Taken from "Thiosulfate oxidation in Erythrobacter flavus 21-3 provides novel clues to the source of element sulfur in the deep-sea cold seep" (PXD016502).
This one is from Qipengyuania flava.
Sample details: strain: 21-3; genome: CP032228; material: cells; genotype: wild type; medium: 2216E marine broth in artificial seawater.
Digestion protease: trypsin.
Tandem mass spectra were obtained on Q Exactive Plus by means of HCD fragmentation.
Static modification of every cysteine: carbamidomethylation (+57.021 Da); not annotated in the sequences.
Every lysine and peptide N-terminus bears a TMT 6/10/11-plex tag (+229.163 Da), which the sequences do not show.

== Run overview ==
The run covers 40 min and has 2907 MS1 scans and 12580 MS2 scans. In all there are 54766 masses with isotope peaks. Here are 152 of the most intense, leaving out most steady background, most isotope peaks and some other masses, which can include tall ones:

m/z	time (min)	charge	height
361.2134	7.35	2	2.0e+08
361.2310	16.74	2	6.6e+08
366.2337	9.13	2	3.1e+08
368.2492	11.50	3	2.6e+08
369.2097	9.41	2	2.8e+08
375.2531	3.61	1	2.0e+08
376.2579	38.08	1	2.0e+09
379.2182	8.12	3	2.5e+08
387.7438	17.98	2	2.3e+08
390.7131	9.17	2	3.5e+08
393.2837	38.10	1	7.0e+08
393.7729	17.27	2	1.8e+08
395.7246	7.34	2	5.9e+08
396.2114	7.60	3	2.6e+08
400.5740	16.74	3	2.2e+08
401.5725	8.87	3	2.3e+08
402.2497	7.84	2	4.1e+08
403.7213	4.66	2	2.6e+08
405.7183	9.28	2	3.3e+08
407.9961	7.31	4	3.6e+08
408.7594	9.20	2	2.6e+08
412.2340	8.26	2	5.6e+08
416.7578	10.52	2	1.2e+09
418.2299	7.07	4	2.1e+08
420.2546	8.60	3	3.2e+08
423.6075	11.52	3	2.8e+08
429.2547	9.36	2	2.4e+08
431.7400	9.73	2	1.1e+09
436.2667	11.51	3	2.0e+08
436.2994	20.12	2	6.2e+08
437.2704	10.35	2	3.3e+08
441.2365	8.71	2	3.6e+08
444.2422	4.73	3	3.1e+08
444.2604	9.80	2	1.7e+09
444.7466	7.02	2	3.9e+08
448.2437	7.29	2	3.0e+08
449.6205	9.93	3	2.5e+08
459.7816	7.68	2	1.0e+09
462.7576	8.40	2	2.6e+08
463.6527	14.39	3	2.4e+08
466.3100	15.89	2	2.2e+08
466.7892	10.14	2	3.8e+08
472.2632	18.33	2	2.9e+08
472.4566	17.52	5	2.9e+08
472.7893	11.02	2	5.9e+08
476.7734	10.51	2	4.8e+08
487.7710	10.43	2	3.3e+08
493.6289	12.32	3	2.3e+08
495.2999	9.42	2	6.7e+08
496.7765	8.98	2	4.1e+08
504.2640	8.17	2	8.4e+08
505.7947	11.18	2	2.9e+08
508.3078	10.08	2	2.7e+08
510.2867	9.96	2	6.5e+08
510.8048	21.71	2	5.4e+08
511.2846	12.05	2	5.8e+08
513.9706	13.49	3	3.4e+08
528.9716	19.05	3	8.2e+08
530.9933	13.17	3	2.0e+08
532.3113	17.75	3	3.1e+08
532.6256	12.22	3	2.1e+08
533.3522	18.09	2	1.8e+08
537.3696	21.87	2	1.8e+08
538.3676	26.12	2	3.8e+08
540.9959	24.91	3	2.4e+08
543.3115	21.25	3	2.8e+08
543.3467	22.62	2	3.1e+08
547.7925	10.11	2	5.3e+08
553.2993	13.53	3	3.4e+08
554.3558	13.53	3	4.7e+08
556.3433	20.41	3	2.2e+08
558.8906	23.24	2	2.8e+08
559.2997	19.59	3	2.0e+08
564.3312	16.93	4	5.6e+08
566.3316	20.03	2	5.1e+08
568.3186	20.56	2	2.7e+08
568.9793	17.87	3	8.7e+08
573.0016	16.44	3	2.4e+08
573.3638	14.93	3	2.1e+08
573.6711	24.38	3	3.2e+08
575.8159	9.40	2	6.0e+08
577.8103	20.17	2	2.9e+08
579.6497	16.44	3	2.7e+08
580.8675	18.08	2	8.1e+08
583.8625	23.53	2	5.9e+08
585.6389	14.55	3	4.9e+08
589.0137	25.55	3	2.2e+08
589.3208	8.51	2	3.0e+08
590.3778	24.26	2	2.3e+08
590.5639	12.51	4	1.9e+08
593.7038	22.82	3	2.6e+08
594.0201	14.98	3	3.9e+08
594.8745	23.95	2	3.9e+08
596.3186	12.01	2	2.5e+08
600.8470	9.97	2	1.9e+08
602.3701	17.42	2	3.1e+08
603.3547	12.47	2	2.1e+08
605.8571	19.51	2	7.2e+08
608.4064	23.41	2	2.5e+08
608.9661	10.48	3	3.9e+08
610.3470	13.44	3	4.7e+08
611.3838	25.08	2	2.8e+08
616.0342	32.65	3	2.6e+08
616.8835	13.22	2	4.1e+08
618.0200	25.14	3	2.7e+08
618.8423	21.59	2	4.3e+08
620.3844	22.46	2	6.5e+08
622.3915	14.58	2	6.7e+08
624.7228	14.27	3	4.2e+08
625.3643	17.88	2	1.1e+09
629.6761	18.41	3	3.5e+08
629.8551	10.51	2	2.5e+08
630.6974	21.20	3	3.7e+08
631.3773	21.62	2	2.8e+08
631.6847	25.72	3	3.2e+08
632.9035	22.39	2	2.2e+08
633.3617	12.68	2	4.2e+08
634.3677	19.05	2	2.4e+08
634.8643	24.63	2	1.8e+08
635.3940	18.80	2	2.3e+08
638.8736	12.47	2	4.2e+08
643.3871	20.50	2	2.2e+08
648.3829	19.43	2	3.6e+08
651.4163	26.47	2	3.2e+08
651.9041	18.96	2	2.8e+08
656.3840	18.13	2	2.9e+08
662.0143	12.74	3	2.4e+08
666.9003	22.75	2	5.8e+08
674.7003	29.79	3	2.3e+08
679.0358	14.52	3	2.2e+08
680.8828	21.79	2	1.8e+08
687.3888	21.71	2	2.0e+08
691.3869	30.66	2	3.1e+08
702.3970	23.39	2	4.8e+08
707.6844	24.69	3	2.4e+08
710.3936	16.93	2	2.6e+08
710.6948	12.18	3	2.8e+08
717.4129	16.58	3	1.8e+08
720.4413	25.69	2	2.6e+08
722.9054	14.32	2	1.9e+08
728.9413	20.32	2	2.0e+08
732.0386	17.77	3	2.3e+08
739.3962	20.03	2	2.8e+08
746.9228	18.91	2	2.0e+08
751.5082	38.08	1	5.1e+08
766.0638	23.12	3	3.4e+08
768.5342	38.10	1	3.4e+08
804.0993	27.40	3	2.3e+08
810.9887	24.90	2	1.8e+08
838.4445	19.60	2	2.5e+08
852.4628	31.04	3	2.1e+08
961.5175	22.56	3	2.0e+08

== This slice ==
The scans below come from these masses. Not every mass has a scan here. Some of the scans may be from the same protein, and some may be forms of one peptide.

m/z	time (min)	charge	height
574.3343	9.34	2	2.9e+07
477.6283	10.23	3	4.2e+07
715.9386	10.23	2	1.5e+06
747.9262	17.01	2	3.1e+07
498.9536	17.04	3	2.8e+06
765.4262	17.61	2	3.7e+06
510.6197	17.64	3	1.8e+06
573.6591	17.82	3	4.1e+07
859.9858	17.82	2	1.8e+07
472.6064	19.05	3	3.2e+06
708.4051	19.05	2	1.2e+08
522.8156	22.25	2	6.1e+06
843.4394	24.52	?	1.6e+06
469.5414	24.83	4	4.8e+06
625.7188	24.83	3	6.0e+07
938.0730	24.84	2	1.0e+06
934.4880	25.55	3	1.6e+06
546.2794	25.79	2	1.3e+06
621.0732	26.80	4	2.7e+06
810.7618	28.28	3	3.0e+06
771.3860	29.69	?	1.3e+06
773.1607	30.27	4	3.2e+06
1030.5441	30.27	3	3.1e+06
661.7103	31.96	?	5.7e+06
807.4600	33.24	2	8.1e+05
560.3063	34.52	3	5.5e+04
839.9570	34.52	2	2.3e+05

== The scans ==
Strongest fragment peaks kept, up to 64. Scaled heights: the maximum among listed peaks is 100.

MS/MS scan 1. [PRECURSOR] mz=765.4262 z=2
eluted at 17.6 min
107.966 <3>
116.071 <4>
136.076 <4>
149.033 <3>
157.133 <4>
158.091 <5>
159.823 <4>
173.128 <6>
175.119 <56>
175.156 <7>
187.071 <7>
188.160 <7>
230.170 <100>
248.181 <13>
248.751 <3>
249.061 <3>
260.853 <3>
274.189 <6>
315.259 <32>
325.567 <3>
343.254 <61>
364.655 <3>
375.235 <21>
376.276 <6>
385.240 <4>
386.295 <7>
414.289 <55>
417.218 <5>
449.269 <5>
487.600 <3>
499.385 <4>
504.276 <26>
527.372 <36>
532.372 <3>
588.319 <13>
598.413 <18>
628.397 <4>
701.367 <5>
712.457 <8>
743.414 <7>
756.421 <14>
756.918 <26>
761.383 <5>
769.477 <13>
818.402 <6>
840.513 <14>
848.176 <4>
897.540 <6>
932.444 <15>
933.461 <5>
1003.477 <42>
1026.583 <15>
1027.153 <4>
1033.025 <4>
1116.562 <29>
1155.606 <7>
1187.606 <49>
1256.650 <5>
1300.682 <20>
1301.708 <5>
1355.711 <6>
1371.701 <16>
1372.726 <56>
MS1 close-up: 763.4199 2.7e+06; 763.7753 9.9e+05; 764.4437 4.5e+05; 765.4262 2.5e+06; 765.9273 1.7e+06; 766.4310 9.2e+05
Top hit: LALANGAGEETVR
Confidence in the match: 99%
Identified fragments: y(1)-17 158.091; y(1) 175.119; GE internal 187.071; intact tag 230.170; y(2) 274.189; a(1) 315.259; b(1) 343.254; y(3) 375.235; a(2) 386.295; b(2) 414.289; a(3) 499.385; y(4) 504.276; b(3) 527.372; b(4) 598.413; b(5) 712.457; precursor-18^2+ 756.421; precursor-17^2+ 756.918; y(7) 761.383; b(6) 769.477; y(8) 818.402; b(7) 840.513; b(8) 897.540; y(9) 932.444; y(10) 1003.477; b(9) 1026.583; y(11) 1116.562; b(10) 1155.606; y(12) 1187.606; b(11) 1256.650; b(12) 1355.711

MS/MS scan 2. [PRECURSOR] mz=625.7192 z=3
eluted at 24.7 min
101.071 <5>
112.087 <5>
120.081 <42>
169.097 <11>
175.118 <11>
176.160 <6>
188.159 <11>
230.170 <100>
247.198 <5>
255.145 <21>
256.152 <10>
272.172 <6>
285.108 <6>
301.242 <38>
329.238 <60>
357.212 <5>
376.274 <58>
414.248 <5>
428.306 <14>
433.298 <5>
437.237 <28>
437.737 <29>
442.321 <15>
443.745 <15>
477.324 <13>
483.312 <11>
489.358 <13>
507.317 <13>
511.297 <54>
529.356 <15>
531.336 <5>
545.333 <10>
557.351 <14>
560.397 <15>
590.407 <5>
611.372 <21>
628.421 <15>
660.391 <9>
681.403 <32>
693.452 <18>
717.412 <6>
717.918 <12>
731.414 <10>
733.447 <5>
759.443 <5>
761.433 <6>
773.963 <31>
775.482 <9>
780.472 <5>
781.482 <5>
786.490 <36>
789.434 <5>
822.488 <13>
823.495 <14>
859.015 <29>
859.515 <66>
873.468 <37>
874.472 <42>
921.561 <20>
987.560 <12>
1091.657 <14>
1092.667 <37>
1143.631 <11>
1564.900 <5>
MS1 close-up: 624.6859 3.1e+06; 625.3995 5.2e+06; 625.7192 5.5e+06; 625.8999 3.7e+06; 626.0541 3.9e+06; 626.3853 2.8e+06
Top hit: VLSVFGTRPEAIK
Confidence in the match: 99%
Identified fragments: immonium R-17 112.087; immonium F 120.081; intact tag 230.170; a(1) 301.242; b(1) 329.238; y(1) 376.274; b(2) 442.321; y(2) 489.358; b(3) 529.356; b(8)^2+ 545.333; y(3) 560.397; b(4) 628.421; y(11)^2+ 717.412; y(12)^2+ 773.963; b(5) 775.482; y(5) 786.490
Likely also present: VVEGFLK [z=2] - b(2) 428.306; b(3) 557.351; y(4) 693.452; b(5) 761.433; y(5) 822.488; y(6) 921.561

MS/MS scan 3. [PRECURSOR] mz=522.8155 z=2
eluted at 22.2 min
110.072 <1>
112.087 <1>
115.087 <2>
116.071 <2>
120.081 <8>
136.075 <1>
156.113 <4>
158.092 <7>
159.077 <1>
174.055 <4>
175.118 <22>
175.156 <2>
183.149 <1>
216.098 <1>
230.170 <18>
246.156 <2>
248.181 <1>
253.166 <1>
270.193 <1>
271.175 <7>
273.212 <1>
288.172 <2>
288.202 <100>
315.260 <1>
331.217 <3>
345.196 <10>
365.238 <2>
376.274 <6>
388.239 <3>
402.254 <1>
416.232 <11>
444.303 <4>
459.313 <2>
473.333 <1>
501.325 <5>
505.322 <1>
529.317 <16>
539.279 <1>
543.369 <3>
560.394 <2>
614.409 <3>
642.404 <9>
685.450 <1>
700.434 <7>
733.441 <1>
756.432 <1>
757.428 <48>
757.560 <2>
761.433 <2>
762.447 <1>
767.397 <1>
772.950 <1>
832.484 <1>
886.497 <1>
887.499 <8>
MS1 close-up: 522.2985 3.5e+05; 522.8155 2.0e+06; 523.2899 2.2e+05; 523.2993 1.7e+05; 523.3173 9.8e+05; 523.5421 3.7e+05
Top hit: DALLDLR
Confidence in the match: 98%
Identified fragments: immonium R-17 112.087; y(1)-17 158.092; y(1) 175.118; intact tag 230.170; y(2)-18 270.193; y(2)-17 271.175; y(2) 288.202; b(1) 345.196; a(2) 388.239; b(2) 416.232; a(3) 501.325; b(3) 529.317; a(4) 614.409; b(4) 642.404; y(6) 700.434; b(5) 757.428

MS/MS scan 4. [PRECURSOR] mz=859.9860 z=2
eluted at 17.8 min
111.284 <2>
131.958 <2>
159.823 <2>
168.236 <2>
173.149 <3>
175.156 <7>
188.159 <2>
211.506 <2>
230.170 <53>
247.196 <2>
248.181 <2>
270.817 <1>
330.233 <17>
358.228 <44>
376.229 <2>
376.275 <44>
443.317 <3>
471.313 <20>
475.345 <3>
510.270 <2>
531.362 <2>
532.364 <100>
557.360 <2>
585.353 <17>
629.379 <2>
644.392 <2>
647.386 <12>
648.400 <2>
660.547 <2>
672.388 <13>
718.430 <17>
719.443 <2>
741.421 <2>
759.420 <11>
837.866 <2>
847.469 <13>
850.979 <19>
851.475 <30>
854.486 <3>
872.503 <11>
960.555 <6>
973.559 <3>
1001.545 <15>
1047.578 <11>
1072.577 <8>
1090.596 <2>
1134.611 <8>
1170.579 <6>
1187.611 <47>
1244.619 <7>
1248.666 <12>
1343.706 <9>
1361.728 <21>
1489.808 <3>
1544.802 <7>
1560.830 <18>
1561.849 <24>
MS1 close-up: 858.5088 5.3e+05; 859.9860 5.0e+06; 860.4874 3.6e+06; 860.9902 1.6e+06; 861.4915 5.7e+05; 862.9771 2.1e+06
Top hit: QLNSSLEADGVK
Confidence in the match: 99%
Identified fragments: intact tag 230.170; a(1) 330.233; b(1) 358.228; y(1) 376.275; a(2) 443.317; b(2) 471.313; y(2) 475.345; y(3) 532.364; a(3) 557.360; b(3) 585.353; y(4)-18 629.379; a(4) 644.392; y(4) 647.386; b(4) 672.388; y(5) 718.430; b(5) 759.420; y(6) 847.469; precursor-18^2+ 850.979; precursor-17^2+ 851.475; b(6)-18 854.486; b(6) 872.503; y(7) 960.555; b(7) 1001.545; y(8) 1047.578; b(8) 1072.577; y(9) 1134.611; b(9)-17 1170.579; b(9) 1187.611; b(10) 1244.619; y(10) 1248.666; b(11) 1343.706; y(11) 1361.728

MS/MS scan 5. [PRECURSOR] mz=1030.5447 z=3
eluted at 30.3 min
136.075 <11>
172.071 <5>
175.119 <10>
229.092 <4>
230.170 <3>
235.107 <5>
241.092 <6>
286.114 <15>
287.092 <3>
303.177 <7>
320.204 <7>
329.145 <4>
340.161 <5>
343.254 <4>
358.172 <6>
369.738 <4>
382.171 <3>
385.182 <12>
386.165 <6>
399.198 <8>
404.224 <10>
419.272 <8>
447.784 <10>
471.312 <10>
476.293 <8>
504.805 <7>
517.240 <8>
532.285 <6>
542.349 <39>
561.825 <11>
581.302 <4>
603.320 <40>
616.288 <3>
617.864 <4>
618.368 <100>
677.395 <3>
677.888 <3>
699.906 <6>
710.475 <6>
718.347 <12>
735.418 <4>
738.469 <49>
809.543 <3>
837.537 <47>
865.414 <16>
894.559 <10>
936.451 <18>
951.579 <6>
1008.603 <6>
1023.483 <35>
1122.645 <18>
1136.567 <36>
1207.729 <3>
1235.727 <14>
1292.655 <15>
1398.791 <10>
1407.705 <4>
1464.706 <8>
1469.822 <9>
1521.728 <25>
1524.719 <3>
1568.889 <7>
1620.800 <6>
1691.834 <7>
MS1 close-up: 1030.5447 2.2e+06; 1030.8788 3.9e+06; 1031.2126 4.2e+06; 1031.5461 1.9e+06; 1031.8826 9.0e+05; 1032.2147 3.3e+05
Top hit: LGAAPVVGGGNLYAVGGDGVLSAFDAQTGAR
Confidence in the match: 99%
Identified fragments: immonium Y 136.075; GN internal 172.071; y(1) 175.119; GGN internal 229.092; intact tag 230.170; YA internal 235.107; GGGN internal 286.114; y(3) 303.177; VGGD internal 329.145; b(1) 343.254; AQTG internal 358.172; y(4) 404.224; b(3) 471.312; y(5) 532.285; b(4) 542.349; y(6) 603.320; a(6) 710.475; y(7) 718.347; b(6) 738.469; a(7) 809.543; b(7) 837.537; y(8) 865.414; b(8) 894.559; y(9) 936.451; b(9) 951.579; b(10) 1008.603; y(10) 1023.483; b(11) 1122.645; y(11) 1136.567; a(12) 1207.729; b(12) 1235.727; y(13) 1292.655; b(13) 1398.791; y(15) 1464.706; b(14) 1469.822; y(16) 1521.728; b(15) 1568.889; y(17) 1620.800; y(18) 1691.834

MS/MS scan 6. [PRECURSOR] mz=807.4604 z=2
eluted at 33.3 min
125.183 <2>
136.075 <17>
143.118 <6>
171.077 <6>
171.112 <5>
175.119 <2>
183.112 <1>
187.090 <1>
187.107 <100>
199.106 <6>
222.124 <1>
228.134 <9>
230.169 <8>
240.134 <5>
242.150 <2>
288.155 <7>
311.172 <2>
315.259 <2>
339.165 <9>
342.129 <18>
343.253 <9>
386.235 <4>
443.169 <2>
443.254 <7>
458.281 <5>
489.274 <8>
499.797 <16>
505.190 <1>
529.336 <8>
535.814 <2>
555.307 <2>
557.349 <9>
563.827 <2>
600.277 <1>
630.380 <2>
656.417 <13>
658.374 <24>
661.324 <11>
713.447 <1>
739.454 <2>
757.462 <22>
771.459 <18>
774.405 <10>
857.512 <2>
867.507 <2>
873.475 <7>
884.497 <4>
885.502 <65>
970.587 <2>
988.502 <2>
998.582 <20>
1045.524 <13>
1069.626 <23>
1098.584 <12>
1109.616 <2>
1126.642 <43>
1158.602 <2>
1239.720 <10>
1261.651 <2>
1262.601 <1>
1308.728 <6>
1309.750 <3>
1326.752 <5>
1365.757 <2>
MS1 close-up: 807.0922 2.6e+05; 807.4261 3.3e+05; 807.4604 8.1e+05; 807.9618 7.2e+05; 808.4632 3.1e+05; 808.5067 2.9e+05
Top hit: IWELNLAGISTPA
Confidence in the match: 99%
Identified fragments: GI-28 internal 143.118; GI internal 171.112; y(2) 187.107; TP internal 199.106; LN internal 228.134; intact tag 230.169; LAG internal 242.150; y(3) 288.155; a(1) 315.259; b(1) 343.253; b(2) 529.336; a(3) 630.380; b(3) 658.374; b(4) 771.459; a(5) 857.512; b(5) 885.502; a(6) 970.587; b(6) 998.582; b(7) 1069.626; b(8)-17 1109.616; b(8) 1126.642; b(9) 1239.720; b(10) 1326.752

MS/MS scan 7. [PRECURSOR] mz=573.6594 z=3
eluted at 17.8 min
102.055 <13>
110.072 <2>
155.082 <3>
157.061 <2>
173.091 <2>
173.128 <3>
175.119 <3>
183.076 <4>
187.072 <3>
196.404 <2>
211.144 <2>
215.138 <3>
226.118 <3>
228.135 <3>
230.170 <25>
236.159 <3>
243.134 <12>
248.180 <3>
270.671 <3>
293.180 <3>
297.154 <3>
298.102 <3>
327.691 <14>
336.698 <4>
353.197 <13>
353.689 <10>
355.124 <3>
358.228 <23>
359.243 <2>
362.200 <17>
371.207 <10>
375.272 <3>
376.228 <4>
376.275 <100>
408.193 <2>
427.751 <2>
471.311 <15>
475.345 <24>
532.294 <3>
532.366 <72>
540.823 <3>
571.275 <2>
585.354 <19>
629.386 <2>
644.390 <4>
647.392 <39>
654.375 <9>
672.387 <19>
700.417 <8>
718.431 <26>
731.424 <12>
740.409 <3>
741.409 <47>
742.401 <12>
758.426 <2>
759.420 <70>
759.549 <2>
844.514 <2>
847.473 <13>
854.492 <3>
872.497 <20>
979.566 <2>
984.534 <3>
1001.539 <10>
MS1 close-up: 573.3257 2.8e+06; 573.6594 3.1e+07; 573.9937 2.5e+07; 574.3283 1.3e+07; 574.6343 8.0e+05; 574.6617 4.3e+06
Same neutral mass as scan 4, at another charge and at about the same time. The peaks in common include scan 4's b(6), b(7), y(1), y(2), y(3), y(4), y(5) and y(6).
Top hit: QLNSSLEADGVK
Confidence in the match: 99%
Identified fragments: immonium E 102.055; AD internal 187.072; LE-28 internal 215.138; LN internal 228.135; intact tag 230.170; LE internal 243.134; b(1) 358.228; y(1) 376.275; b(2) 471.311; y(2) 475.345; y(3) 532.366; b(3) 585.354; y(4)-18 629.386; a(4) 644.390; y(4) 647.392; b(4)-18 654.375; b(4) 672.387; y(5)-18 700.417; y(5) 718.431; a(5) 731.424; b(5)-18 741.409; b(5)-17 742.401; b(5) 759.420; a(6) 844.514; y(6) 847.473; b(6)-18 854.492; b(6) 872.497; b(7) 1001.539

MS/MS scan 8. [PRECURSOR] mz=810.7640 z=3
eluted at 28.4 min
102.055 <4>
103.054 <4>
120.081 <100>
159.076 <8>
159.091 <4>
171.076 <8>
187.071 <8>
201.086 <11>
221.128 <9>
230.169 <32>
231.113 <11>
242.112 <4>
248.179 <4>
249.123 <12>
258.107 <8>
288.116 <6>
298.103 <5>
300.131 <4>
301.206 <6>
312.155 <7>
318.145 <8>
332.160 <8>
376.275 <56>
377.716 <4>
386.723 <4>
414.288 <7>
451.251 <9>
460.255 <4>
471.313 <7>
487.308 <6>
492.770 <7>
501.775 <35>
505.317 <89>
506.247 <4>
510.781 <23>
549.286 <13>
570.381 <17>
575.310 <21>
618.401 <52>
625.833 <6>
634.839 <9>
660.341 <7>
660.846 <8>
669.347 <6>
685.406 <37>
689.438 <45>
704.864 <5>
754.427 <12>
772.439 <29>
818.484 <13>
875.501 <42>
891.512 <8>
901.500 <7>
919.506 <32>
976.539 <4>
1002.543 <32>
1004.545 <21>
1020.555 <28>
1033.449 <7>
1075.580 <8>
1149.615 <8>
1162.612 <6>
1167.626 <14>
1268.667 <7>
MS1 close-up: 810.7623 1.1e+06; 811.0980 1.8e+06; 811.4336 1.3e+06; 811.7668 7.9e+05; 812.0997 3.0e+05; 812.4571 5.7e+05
Top hit: ALGVDSFTFTSAEGEAIEK
Confidence in the match: 99%
Identified fragments: immonium E 102.055; immonium F 120.081; SA internal 159.076; EG internal 187.071; AE internal 201.086; FT-28 internal 221.128; intact tag 230.169; FT-18 internal 231.113; FT internal 249.123; AEG internal 258.107; SAE internal 288.116; b(1) 301.206; y(1) 376.275; b(2) 414.288; b(3) 471.313; y(2)-18 487.308; y(2) 505.317; b(4) 570.381; y(3) 618.401; b(5) 685.406; y(4) 689.438; b(6)-18 754.427; b(6) 772.439; y(5) 818.484; y(6) 875.501; a(7) 891.512; b(7)-18 901.500; b(7) 919.506; b(8)-18 1002.543; y(7) 1004.545; b(8) 1020.555; y(8) 1075.580; b(9)-18 1149.615; y(9) 1162.612; b(9) 1167.626; b(10) 1268.667

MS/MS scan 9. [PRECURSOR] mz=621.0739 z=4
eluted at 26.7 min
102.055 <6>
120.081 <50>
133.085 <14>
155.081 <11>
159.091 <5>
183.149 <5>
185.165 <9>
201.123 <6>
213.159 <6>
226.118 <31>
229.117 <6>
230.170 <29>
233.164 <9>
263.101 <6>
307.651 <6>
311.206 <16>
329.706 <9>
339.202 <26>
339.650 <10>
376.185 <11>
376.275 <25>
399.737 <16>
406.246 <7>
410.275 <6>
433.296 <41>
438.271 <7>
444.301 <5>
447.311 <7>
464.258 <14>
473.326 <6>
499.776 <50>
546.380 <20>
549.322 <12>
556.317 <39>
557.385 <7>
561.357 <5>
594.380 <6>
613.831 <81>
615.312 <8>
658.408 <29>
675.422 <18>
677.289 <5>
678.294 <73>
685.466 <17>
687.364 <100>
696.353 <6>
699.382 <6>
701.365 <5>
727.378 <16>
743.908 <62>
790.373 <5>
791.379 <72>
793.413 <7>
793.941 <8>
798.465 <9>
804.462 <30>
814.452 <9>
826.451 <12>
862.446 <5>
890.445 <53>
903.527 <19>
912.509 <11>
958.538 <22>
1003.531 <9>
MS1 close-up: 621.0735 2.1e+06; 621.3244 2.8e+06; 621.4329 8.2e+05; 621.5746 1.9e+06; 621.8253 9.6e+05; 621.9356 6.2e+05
Top hit: not identified

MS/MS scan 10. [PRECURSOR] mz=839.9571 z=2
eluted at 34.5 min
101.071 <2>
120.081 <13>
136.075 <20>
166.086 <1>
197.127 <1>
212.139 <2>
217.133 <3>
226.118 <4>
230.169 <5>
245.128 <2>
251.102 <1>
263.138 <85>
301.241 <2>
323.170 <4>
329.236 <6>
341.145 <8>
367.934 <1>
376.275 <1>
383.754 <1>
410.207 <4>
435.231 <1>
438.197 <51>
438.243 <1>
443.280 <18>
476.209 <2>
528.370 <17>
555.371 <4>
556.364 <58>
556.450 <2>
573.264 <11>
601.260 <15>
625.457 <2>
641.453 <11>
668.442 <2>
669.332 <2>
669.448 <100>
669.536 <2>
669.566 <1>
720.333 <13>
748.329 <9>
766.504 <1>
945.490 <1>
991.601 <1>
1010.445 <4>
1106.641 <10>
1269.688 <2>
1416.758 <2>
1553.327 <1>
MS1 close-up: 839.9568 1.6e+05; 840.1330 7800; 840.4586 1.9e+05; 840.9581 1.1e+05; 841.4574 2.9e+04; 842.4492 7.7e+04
Top hit: VNIIPPQDYFPF
Confidence in the match: 99%
Identified fragments: immonium Q 101.071; immonium F 120.081; immonium Y 136.075; y(1) 166.086; PQ internal 226.118; intact tag 230.169; y(2)-18 245.128; y(2) 263.138; a(1) 301.241; PPQ internal 323.170; b(1) 329.236; PQD internal 341.145; y(3) 410.207; PPQD internal 438.197; b(2) 443.280; a(3) 528.370; b(3) 556.364; y(4) 573.264; PPQDY internal 601.260; a(4) 641.453; b(4) 669.448; PPQDYF internal 748.329; b(5) 766.504; b(7) 991.601; y(8) 1010.445; b(8) 1106.641; b(9) 1269.688; b(10) 1416.758

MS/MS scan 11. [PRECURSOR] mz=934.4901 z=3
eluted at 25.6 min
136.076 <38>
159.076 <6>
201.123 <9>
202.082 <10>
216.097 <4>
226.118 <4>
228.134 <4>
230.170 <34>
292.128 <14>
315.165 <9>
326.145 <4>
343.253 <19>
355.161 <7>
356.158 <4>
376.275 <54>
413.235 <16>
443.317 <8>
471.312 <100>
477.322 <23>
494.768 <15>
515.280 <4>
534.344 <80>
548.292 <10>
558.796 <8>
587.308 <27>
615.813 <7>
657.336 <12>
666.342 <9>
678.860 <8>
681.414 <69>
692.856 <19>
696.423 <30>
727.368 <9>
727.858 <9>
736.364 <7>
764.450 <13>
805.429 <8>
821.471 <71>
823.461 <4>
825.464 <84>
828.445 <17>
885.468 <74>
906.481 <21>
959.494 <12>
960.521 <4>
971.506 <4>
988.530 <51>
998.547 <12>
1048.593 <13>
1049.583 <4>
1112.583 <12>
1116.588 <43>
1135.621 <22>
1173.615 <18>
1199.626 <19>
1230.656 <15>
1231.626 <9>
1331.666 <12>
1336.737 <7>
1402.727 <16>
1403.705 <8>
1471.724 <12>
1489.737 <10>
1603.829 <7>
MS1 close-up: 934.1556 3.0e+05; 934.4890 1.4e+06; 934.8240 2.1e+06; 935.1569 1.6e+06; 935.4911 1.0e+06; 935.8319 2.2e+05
Top hit: LQPQEYQGGTASLSNLGM(+15.99)FGTK
Confidence in the match: 99%
Identified fragments: immonium Y 136.076; GT internal 159.076; SL internal 201.123; SN internal 202.082; GGT internal 216.097; QP internal 226.118; NL internal 228.134; intact tag 230.170; YQ internal 292.128; LSN internal 315.165; b(1) 343.253; PQE internal 355.161; y(1) 376.275; a(2) 443.317; b(2) 471.312; y(2) 477.322; y(3) 534.344; y(8)-17^2+ 548.292; y(4) 681.414; b(4) 696.423; y(5)-64 764.450; y(6)-64 821.471; b(5) 825.464; y(5) 828.445; y(6) 885.468; b(6)-17 971.506; b(6) 988.530; y(7) 998.547; y(8)-64 1048.593; y(8) 1112.583; b(7) 1116.588; y(9)-64 1135.621; b(8) 1173.615; y(9) 1199.626; b(10) 1331.666; b(11) 1402.727; b(12)-18 1471.724; b(12) 1489.737

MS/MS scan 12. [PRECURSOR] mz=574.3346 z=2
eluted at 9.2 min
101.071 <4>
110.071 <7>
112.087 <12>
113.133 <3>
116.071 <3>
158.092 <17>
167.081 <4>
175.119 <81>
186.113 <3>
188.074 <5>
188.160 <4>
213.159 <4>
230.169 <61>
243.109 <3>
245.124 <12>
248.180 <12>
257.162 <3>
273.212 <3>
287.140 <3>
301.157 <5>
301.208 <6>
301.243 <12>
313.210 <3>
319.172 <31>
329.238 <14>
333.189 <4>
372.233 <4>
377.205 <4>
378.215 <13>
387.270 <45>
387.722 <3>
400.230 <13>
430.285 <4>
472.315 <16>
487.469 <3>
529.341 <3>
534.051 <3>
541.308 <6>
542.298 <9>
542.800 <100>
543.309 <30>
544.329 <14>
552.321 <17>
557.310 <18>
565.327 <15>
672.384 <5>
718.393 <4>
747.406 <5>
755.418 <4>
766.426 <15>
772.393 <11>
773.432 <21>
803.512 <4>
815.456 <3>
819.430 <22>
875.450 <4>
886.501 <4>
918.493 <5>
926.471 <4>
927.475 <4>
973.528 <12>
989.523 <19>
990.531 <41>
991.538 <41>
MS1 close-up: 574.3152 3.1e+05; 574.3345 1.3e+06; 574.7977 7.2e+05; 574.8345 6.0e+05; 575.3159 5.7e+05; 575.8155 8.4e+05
Top hit: VTNQTISR
Confidence in the match: 98%
Identified fragments: immonium Q 101.071; immonium R-17 112.087; y(1)-17 158.092; y(1) 175.119; intact tag 230.169; y(2)-17 245.124; a(1) 301.243; b(1) 329.238; b(2) 430.285; b(3) 544.329; precursor-18^2+ 565.327; b(4) 672.384; b(5)-18 755.418; b(5) 773.432; y(7) 819.430

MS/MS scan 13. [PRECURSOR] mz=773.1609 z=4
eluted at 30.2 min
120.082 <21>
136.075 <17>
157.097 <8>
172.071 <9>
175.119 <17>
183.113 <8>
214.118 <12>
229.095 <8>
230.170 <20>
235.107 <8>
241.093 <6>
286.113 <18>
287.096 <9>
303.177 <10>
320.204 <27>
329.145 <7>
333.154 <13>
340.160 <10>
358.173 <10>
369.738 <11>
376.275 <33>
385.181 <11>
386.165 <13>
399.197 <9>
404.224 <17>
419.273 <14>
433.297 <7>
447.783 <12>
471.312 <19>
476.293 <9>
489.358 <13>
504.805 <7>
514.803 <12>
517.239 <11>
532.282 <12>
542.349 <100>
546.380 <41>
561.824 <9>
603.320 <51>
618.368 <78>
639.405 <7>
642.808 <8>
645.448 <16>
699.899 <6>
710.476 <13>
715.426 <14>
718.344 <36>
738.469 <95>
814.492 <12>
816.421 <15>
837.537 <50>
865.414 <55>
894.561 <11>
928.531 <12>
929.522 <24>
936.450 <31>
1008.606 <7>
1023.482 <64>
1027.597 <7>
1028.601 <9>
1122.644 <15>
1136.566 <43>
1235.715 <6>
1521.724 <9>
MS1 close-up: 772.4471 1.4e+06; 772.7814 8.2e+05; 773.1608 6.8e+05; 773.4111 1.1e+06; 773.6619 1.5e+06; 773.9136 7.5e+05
The same neutral mass as scan 5, in a different charge state and at about the same time. Recurring here: scan 5's y(5), y(6), y(7), y(8), y(9), y(10), y(11) and y(16).
Top hit: LGAAPVVGGGNLYAVGGDGVLSAFDAQTGAR
Confidence in the match: 99%
Identified fragments: immonium F 120.082; immonium Y 136.075; VG internal 157.097; GN internal 172.071; y(1) 175.119; VGG internal 214.118; GGN internal 229.095; intact tag 230.170; YA internal 235.107; GGGN internal 286.113; GGDG internal 287.096; y(3) 303.177; VGGD internal 329.145; AQTG internal 358.173; y(4) 404.224; b(3) 471.312; y(5) 532.282; b(4) 542.349; y(6) 603.320; b(5) 639.405; a(6) 710.476; y(7) 718.344; b(6) 738.469; b(7) 837.537; y(8) 865.414; b(8) 894.561; y(9) 936.450; b(10) 1008.606; y(10) 1023.482; b(11) 1122.644; y(11) 1136.566; y(16) 1521.724

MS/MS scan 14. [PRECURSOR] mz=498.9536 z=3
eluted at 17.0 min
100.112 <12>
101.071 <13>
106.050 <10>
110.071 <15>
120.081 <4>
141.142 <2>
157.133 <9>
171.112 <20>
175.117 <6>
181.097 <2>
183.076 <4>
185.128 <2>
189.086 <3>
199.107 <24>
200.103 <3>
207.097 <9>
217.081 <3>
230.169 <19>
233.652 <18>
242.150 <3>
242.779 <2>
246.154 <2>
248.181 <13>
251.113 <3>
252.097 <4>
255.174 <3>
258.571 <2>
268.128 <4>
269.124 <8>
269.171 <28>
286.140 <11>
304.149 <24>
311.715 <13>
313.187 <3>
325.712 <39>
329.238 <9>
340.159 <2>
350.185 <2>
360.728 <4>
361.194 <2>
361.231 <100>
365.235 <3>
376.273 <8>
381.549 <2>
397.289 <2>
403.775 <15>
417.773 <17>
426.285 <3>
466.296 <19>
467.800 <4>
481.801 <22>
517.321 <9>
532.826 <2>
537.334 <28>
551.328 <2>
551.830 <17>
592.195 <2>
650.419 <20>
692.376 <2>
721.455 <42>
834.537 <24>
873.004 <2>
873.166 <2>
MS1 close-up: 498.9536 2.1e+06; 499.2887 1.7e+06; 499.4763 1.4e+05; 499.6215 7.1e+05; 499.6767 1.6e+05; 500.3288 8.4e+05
Top hit: VHALAIQASAPTS
Confidence in the match: 99%
Identified fragments: immonium Q 101.071; y(1) 106.050; immonium H 110.071; AL-28 internal 157.133; PT-28 internal 171.112; PT-18 internal 181.097; AL internal 185.128; y(2)-18 189.086; PT internal 199.107; QA internal 200.103; y(2) 207.097; intact tag 230.169; b(2)^2+ 233.652; IQ internal 242.150; b(3)^2+ 269.171; y(3)-18 286.140; y(3) 304.149; AIQ internal 313.187; b(4)^2+ 325.712; b(1) 329.238; b(5)^2+ 361.231; b(6)^2+ 417.773; b(2) 466.296; b(7)^2+ 481.801; b(8)^2+ 517.321; b(3) 537.334; b(9)-18^2+ 551.830; b(4) 650.419; b(5) 721.455; b(6) 834.537

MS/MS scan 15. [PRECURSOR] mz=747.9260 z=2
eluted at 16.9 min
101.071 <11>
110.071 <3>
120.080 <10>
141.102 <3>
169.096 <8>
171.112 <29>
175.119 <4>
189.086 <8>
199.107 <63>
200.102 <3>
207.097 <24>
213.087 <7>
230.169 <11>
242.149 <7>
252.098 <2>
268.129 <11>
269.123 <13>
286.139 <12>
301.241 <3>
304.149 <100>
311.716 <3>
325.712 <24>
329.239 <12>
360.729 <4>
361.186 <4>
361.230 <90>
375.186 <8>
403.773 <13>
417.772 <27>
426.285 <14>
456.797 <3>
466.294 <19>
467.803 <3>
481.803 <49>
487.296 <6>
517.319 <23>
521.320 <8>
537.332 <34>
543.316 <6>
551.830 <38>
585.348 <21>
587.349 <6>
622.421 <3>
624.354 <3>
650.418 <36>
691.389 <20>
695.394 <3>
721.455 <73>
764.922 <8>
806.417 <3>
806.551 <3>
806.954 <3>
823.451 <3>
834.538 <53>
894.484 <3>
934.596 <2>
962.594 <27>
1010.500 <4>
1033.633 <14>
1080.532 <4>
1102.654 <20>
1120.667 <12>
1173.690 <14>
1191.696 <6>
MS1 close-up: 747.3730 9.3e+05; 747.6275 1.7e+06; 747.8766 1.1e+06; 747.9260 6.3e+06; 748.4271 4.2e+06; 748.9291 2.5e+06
The same neutral mass as scan 14, at another charge and at about the same time. The peaks in common include that scan's b(4), b(5), b(6), b(6)^2+, b(7)^2+, b(8)^2+, y(2) and y(3).
Top hit: VHALAIQASAPTS
Confidence in the match: 99%
Identified fragments: immonium Q 101.071; immonium H 110.071; AP-28 internal 141.102; AP internal 169.096; PT-28 internal 171.112; y(2)-18 189.086; PT internal 199.107; QA internal 200.102; y(2) 207.097; intact tag 230.169; IQ internal 242.149; y(3)-18 286.139; a(1) 301.241; y(3) 304.149; b(1) 329.239; y(4) 375.186; b(6)^2+ 417.772; b(2) 466.294; b(7)^2+ 481.803; b(8)^2+ 517.319; b(3) 537.332; b(9)-18^2+ 551.830; b(10)-18^2+ 587.349; a(4) 622.421; b(4) 650.418; b(5) 721.455; b(6) 834.538; a(7) 934.596; b(7) 962.594; b(8) 1033.633; b(9)-18 1102.654; b(9) 1120.667; b(10)-18 1173.690; b(10) 1191.696

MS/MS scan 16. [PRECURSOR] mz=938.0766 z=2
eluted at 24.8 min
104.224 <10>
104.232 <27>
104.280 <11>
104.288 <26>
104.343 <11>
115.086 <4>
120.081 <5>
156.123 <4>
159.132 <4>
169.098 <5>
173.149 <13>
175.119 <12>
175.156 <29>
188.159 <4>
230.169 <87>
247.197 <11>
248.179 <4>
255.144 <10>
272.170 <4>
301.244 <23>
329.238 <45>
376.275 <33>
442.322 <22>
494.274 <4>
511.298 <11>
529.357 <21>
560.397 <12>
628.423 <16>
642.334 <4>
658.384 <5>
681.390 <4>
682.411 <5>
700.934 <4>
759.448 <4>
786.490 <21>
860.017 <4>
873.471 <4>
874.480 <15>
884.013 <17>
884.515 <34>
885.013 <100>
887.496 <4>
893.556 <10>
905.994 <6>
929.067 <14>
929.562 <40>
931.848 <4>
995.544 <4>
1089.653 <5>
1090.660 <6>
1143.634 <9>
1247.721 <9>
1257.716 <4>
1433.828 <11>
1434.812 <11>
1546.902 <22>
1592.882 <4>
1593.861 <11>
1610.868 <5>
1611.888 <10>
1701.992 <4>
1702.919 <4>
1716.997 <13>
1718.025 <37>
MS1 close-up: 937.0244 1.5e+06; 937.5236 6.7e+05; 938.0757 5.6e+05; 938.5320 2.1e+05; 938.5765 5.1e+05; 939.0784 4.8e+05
The same neutral mass as scan 2, at another charge and at about the same time. Recurring here: that scan's b(1), b(2), b(3), b(4), y(1), y(3) and y(5).
Top hit: VLSVFGTRPEAIK
Confidence in the match: 99%
Identified fragments: immonium F 120.081; intact tag 230.169; a(1) 301.244; b(1) 329.238; y(1) 376.275; b(2) 442.322; b(3) 529.357; y(3) 560.397; b(4) 628.423; b(10)^2+ 658.384; y(5) 786.490; precursor-18^2+ 929.067; precursor-17^2+ 929.562; b(8) 1089.653; b(8) isotope 1090.660; y(9) 1247.721; y(11) 1433.828; y(12) 1546.902

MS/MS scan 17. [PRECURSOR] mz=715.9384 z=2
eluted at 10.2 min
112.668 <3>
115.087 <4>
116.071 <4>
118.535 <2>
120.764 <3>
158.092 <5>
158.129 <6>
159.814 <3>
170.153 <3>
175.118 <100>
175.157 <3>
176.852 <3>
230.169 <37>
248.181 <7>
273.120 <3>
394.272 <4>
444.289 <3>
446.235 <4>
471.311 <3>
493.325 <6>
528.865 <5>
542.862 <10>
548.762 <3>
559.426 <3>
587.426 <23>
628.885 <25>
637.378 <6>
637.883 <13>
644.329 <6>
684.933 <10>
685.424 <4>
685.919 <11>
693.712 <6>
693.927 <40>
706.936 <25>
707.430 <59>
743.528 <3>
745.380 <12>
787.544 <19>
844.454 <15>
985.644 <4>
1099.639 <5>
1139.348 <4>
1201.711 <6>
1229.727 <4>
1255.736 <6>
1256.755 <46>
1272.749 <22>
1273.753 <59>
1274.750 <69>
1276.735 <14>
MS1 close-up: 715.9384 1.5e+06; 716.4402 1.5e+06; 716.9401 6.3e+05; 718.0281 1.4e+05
Top hit: KVTPTVGDR
Confidence in the match: 99%
Identified fragments: y(1)-17 158.092; y(1) 175.118; intact tag 230.169; y(2)-17 273.120; y(4) 446.235; b(5)^2+ 493.325; b(6)^2+ 542.862; a(1) 559.426; b(1) 587.426; b(8)^2+ 628.885; y(6) 644.329; precursor-18^2+ 706.936; precursor-17^2+ 707.430; y(7) 745.380; b(3) 787.544; y(8) 844.454; b(5) 985.644; b(8) 1256.755

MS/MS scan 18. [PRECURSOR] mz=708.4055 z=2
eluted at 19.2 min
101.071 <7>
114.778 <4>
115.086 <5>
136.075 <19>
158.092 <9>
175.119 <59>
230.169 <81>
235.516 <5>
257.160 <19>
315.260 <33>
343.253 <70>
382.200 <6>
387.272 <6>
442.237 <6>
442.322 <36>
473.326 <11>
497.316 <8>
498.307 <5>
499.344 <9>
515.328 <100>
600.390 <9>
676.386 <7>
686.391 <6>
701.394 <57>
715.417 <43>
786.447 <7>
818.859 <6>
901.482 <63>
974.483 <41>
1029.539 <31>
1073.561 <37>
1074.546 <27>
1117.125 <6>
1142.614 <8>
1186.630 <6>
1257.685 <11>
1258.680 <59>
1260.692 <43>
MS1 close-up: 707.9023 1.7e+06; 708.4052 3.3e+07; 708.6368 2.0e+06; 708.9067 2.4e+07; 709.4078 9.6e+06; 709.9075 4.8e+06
Top hit: LVGTDADQIVR
Confidence in the match: 99%
Identified fragments: immonium Q 101.071; y(1)-17 158.092; y(1) 175.119; intact tag 230.169; y(2)-17 257.160; a(1) 315.260; b(1) 343.253; y(3) 387.272; b(2) 442.322; y(4)-18 497.316; y(4)-17 498.307; b(3) 499.344; y(4) 515.328; b(4) 600.390; y(6) 701.394; b(5) 715.417; b(6) 786.447; b(7) 901.482; y(9) 974.483; b(8) 1029.539; y(10) 1073.561; b(9) 1142.614

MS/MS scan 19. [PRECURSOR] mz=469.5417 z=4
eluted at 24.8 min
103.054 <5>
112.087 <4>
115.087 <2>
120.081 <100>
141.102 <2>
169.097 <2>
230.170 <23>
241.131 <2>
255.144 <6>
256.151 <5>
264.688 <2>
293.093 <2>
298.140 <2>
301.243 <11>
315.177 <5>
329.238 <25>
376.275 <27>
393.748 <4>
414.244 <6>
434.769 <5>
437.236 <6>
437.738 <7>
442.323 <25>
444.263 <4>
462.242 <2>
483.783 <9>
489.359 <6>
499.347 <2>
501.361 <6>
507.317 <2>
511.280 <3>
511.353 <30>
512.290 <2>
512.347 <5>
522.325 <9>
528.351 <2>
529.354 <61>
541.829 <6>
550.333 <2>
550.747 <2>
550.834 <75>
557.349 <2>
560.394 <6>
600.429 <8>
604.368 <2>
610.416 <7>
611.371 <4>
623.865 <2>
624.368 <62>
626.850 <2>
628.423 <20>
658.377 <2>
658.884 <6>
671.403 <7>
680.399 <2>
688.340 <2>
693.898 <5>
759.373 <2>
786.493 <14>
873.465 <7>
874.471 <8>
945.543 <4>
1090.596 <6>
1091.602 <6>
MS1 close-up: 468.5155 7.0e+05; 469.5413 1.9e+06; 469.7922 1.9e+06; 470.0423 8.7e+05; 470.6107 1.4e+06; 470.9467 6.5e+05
Same neutral mass as scan 16, in a different charge state and at about the same time. The peaks in common include that scan's b(1), b(2), b(3), b(4), b(10)^2+, y(1), y(3) and y(5).
Top hit: VLSVFGTRPEAIK
Confidence in the match: 99%
Identified fragments: immonium R-17 112.087; immonium F 120.081; intact tag 230.170; PEA internal 298.140; a(1) 301.243; GTR internal 315.177; b(1) 329.238; y(1) 376.275; y(5)^2+ 393.748; b(2) 442.323; FGTR internal 462.242; y(2) 489.359; a(3) 501.361; y(7)^2+ 522.325; b(3) 529.354; y(8)-18^2+ 541.829; y(8)^2+ 550.834; y(3) 560.394; a(4) 600.429; b(4)-18 610.416; y(9)^2+ 624.368; b(4) 628.423; b(10)^2+ 658.377; b(11)^2+ 693.898; y(5) 786.493

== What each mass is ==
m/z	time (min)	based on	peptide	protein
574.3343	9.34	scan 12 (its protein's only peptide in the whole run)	VTNQTISR	galE (rests on one peptide)
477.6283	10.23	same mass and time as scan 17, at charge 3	KVTPTVGDR	Pyrrolo-quinoline quinone (A0A5P6NB30)
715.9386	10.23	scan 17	KVTPTVGDR	Pyrrolo-quinoline quinone (A0A5P6NB30)
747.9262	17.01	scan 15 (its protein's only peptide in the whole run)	VHALAIQASAPTS	BolA family transcriptional regulator (A0A222EVY5) (rests on one peptide)
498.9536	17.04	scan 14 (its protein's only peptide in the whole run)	VHALAIQASAPTS	BolA family transcriptional regulator (A0A222EVY5) (rests on one peptide)
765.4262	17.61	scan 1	LALANGAGEETVR	SPOR domain-containing protein (A0A5P6NAN7)
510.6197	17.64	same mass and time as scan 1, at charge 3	LALANGAGEETVR	SPOR domain-containing protein (A0A5P6NAN7)
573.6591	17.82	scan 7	QLNSSLEADGVK	Acetyltransferase component of pyruvate dehydrogenase complex (A0A3T1CIT7)
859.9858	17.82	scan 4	QLNSSLEADGVK	Acetyltransferase component of pyruvate dehydrogenase complex (A0A3T1CIT7)
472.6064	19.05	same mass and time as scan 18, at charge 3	LVGTDADQIVR	UDP-N-acetylglucosamine 2-epimerase (non-hydrolyzing) (A0A5P6NDI0)
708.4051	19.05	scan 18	LVGTDADQIVR	UDP-N-acetylglucosamine 2-epimerase (non-hydrolyzing) (A0A5P6NDI0)
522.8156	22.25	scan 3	DALLDLR	Acetyltransferase component of pyruvate dehydrogenase complex (A0A3T1CIT7)
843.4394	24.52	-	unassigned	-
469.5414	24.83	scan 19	VLSVFGTRPEAIK	UDP-N-acetylglucosamine 2-epimerase (non-hydrolyzing) (A0A5P6NDI0)
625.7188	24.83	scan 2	VLSVFGTRPEAIK	UDP-N-acetylglucosamine 2-epimerase (non-hydrolyzing) (A0A5P6NDI0)
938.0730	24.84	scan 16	VLSVFGTRPEAIK	UDP-N-acetylglucosamine 2-epimerase (non-hydrolyzing) (A0A5P6NDI0)
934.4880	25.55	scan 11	LQPQEYQGGTASLSNLGM(+15.99)FGTK	Acetyltransferase component of pyruvate dehydrogenase complex (A0A3T1CIT7)
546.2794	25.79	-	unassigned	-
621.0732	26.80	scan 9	unassigned	-
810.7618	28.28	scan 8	ALGVDSFTFTSAEGEAIEK	SPOR domain-containing protein (A0A5P6NAN7)
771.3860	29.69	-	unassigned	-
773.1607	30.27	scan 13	LGAAPVVGGGNLYAVGGDGVLSAFDAQTGAR	Pyrrolo-quinoline quinone (A0A5P6NB30)
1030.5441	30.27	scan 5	LGAAPVVGGGNLYAVGGDGVLSAFDAQTGAR	Pyrrolo-quinoline quinone (A0A5P6NB30)
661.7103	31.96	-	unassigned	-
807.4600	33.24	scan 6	IWELNLAGISTPA	Pyrrolo-quinoline quinone (A0A5P6NB30)
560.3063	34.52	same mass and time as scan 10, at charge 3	VNIIPPQDYFPF	UDP-N-acetylglucosamine 2-epimerase (non-hydrolyzing) (A0A5P6NDI0)
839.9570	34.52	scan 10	VNIIPPQDYFPF	UDP-N-acetylglucosamine 2-epimerase (non-hydrolyzing) (A0A5P6NDI0)

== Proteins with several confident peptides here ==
- Scans 1 and 8: 2 peptides of SPOR domain-containing protein (D0Y83_07200, A0A5P6NAN7, Qipengyuania flava). These scans cover residues 149-161 and 524-542 of its 543 residues.
- Scans 2, 10, 16, 18 and 19: 3 peptides of UDP-N-acetylglucosamine 2-epimerase (non-hydrolyzing) (D0Y83_12495, A0A5P6NDI0, Qipengyuania flava). These scans cover residues 6-18, 266-277 and 325-335 of its 377 residues.
- Scans 3, 4, 7 and 11: 3 peptides of Acetyltransferase component of pyruvate dehydrogenase complex (EKJ_17380, A0A3T1CIT7, Qipengyuania flava). These scans cover residues 256-262, 264-275 and 355-376 of its 447 residues.
- Scans 5, 6, 13 and 17: 3 peptides of Pyrrolo-quinoline quinone (D0Y83_08140, A0A5P6NB30, Qipengyuania flava). These scans cover residues 72-80, 150-180 and 364-376 of its 485 residues.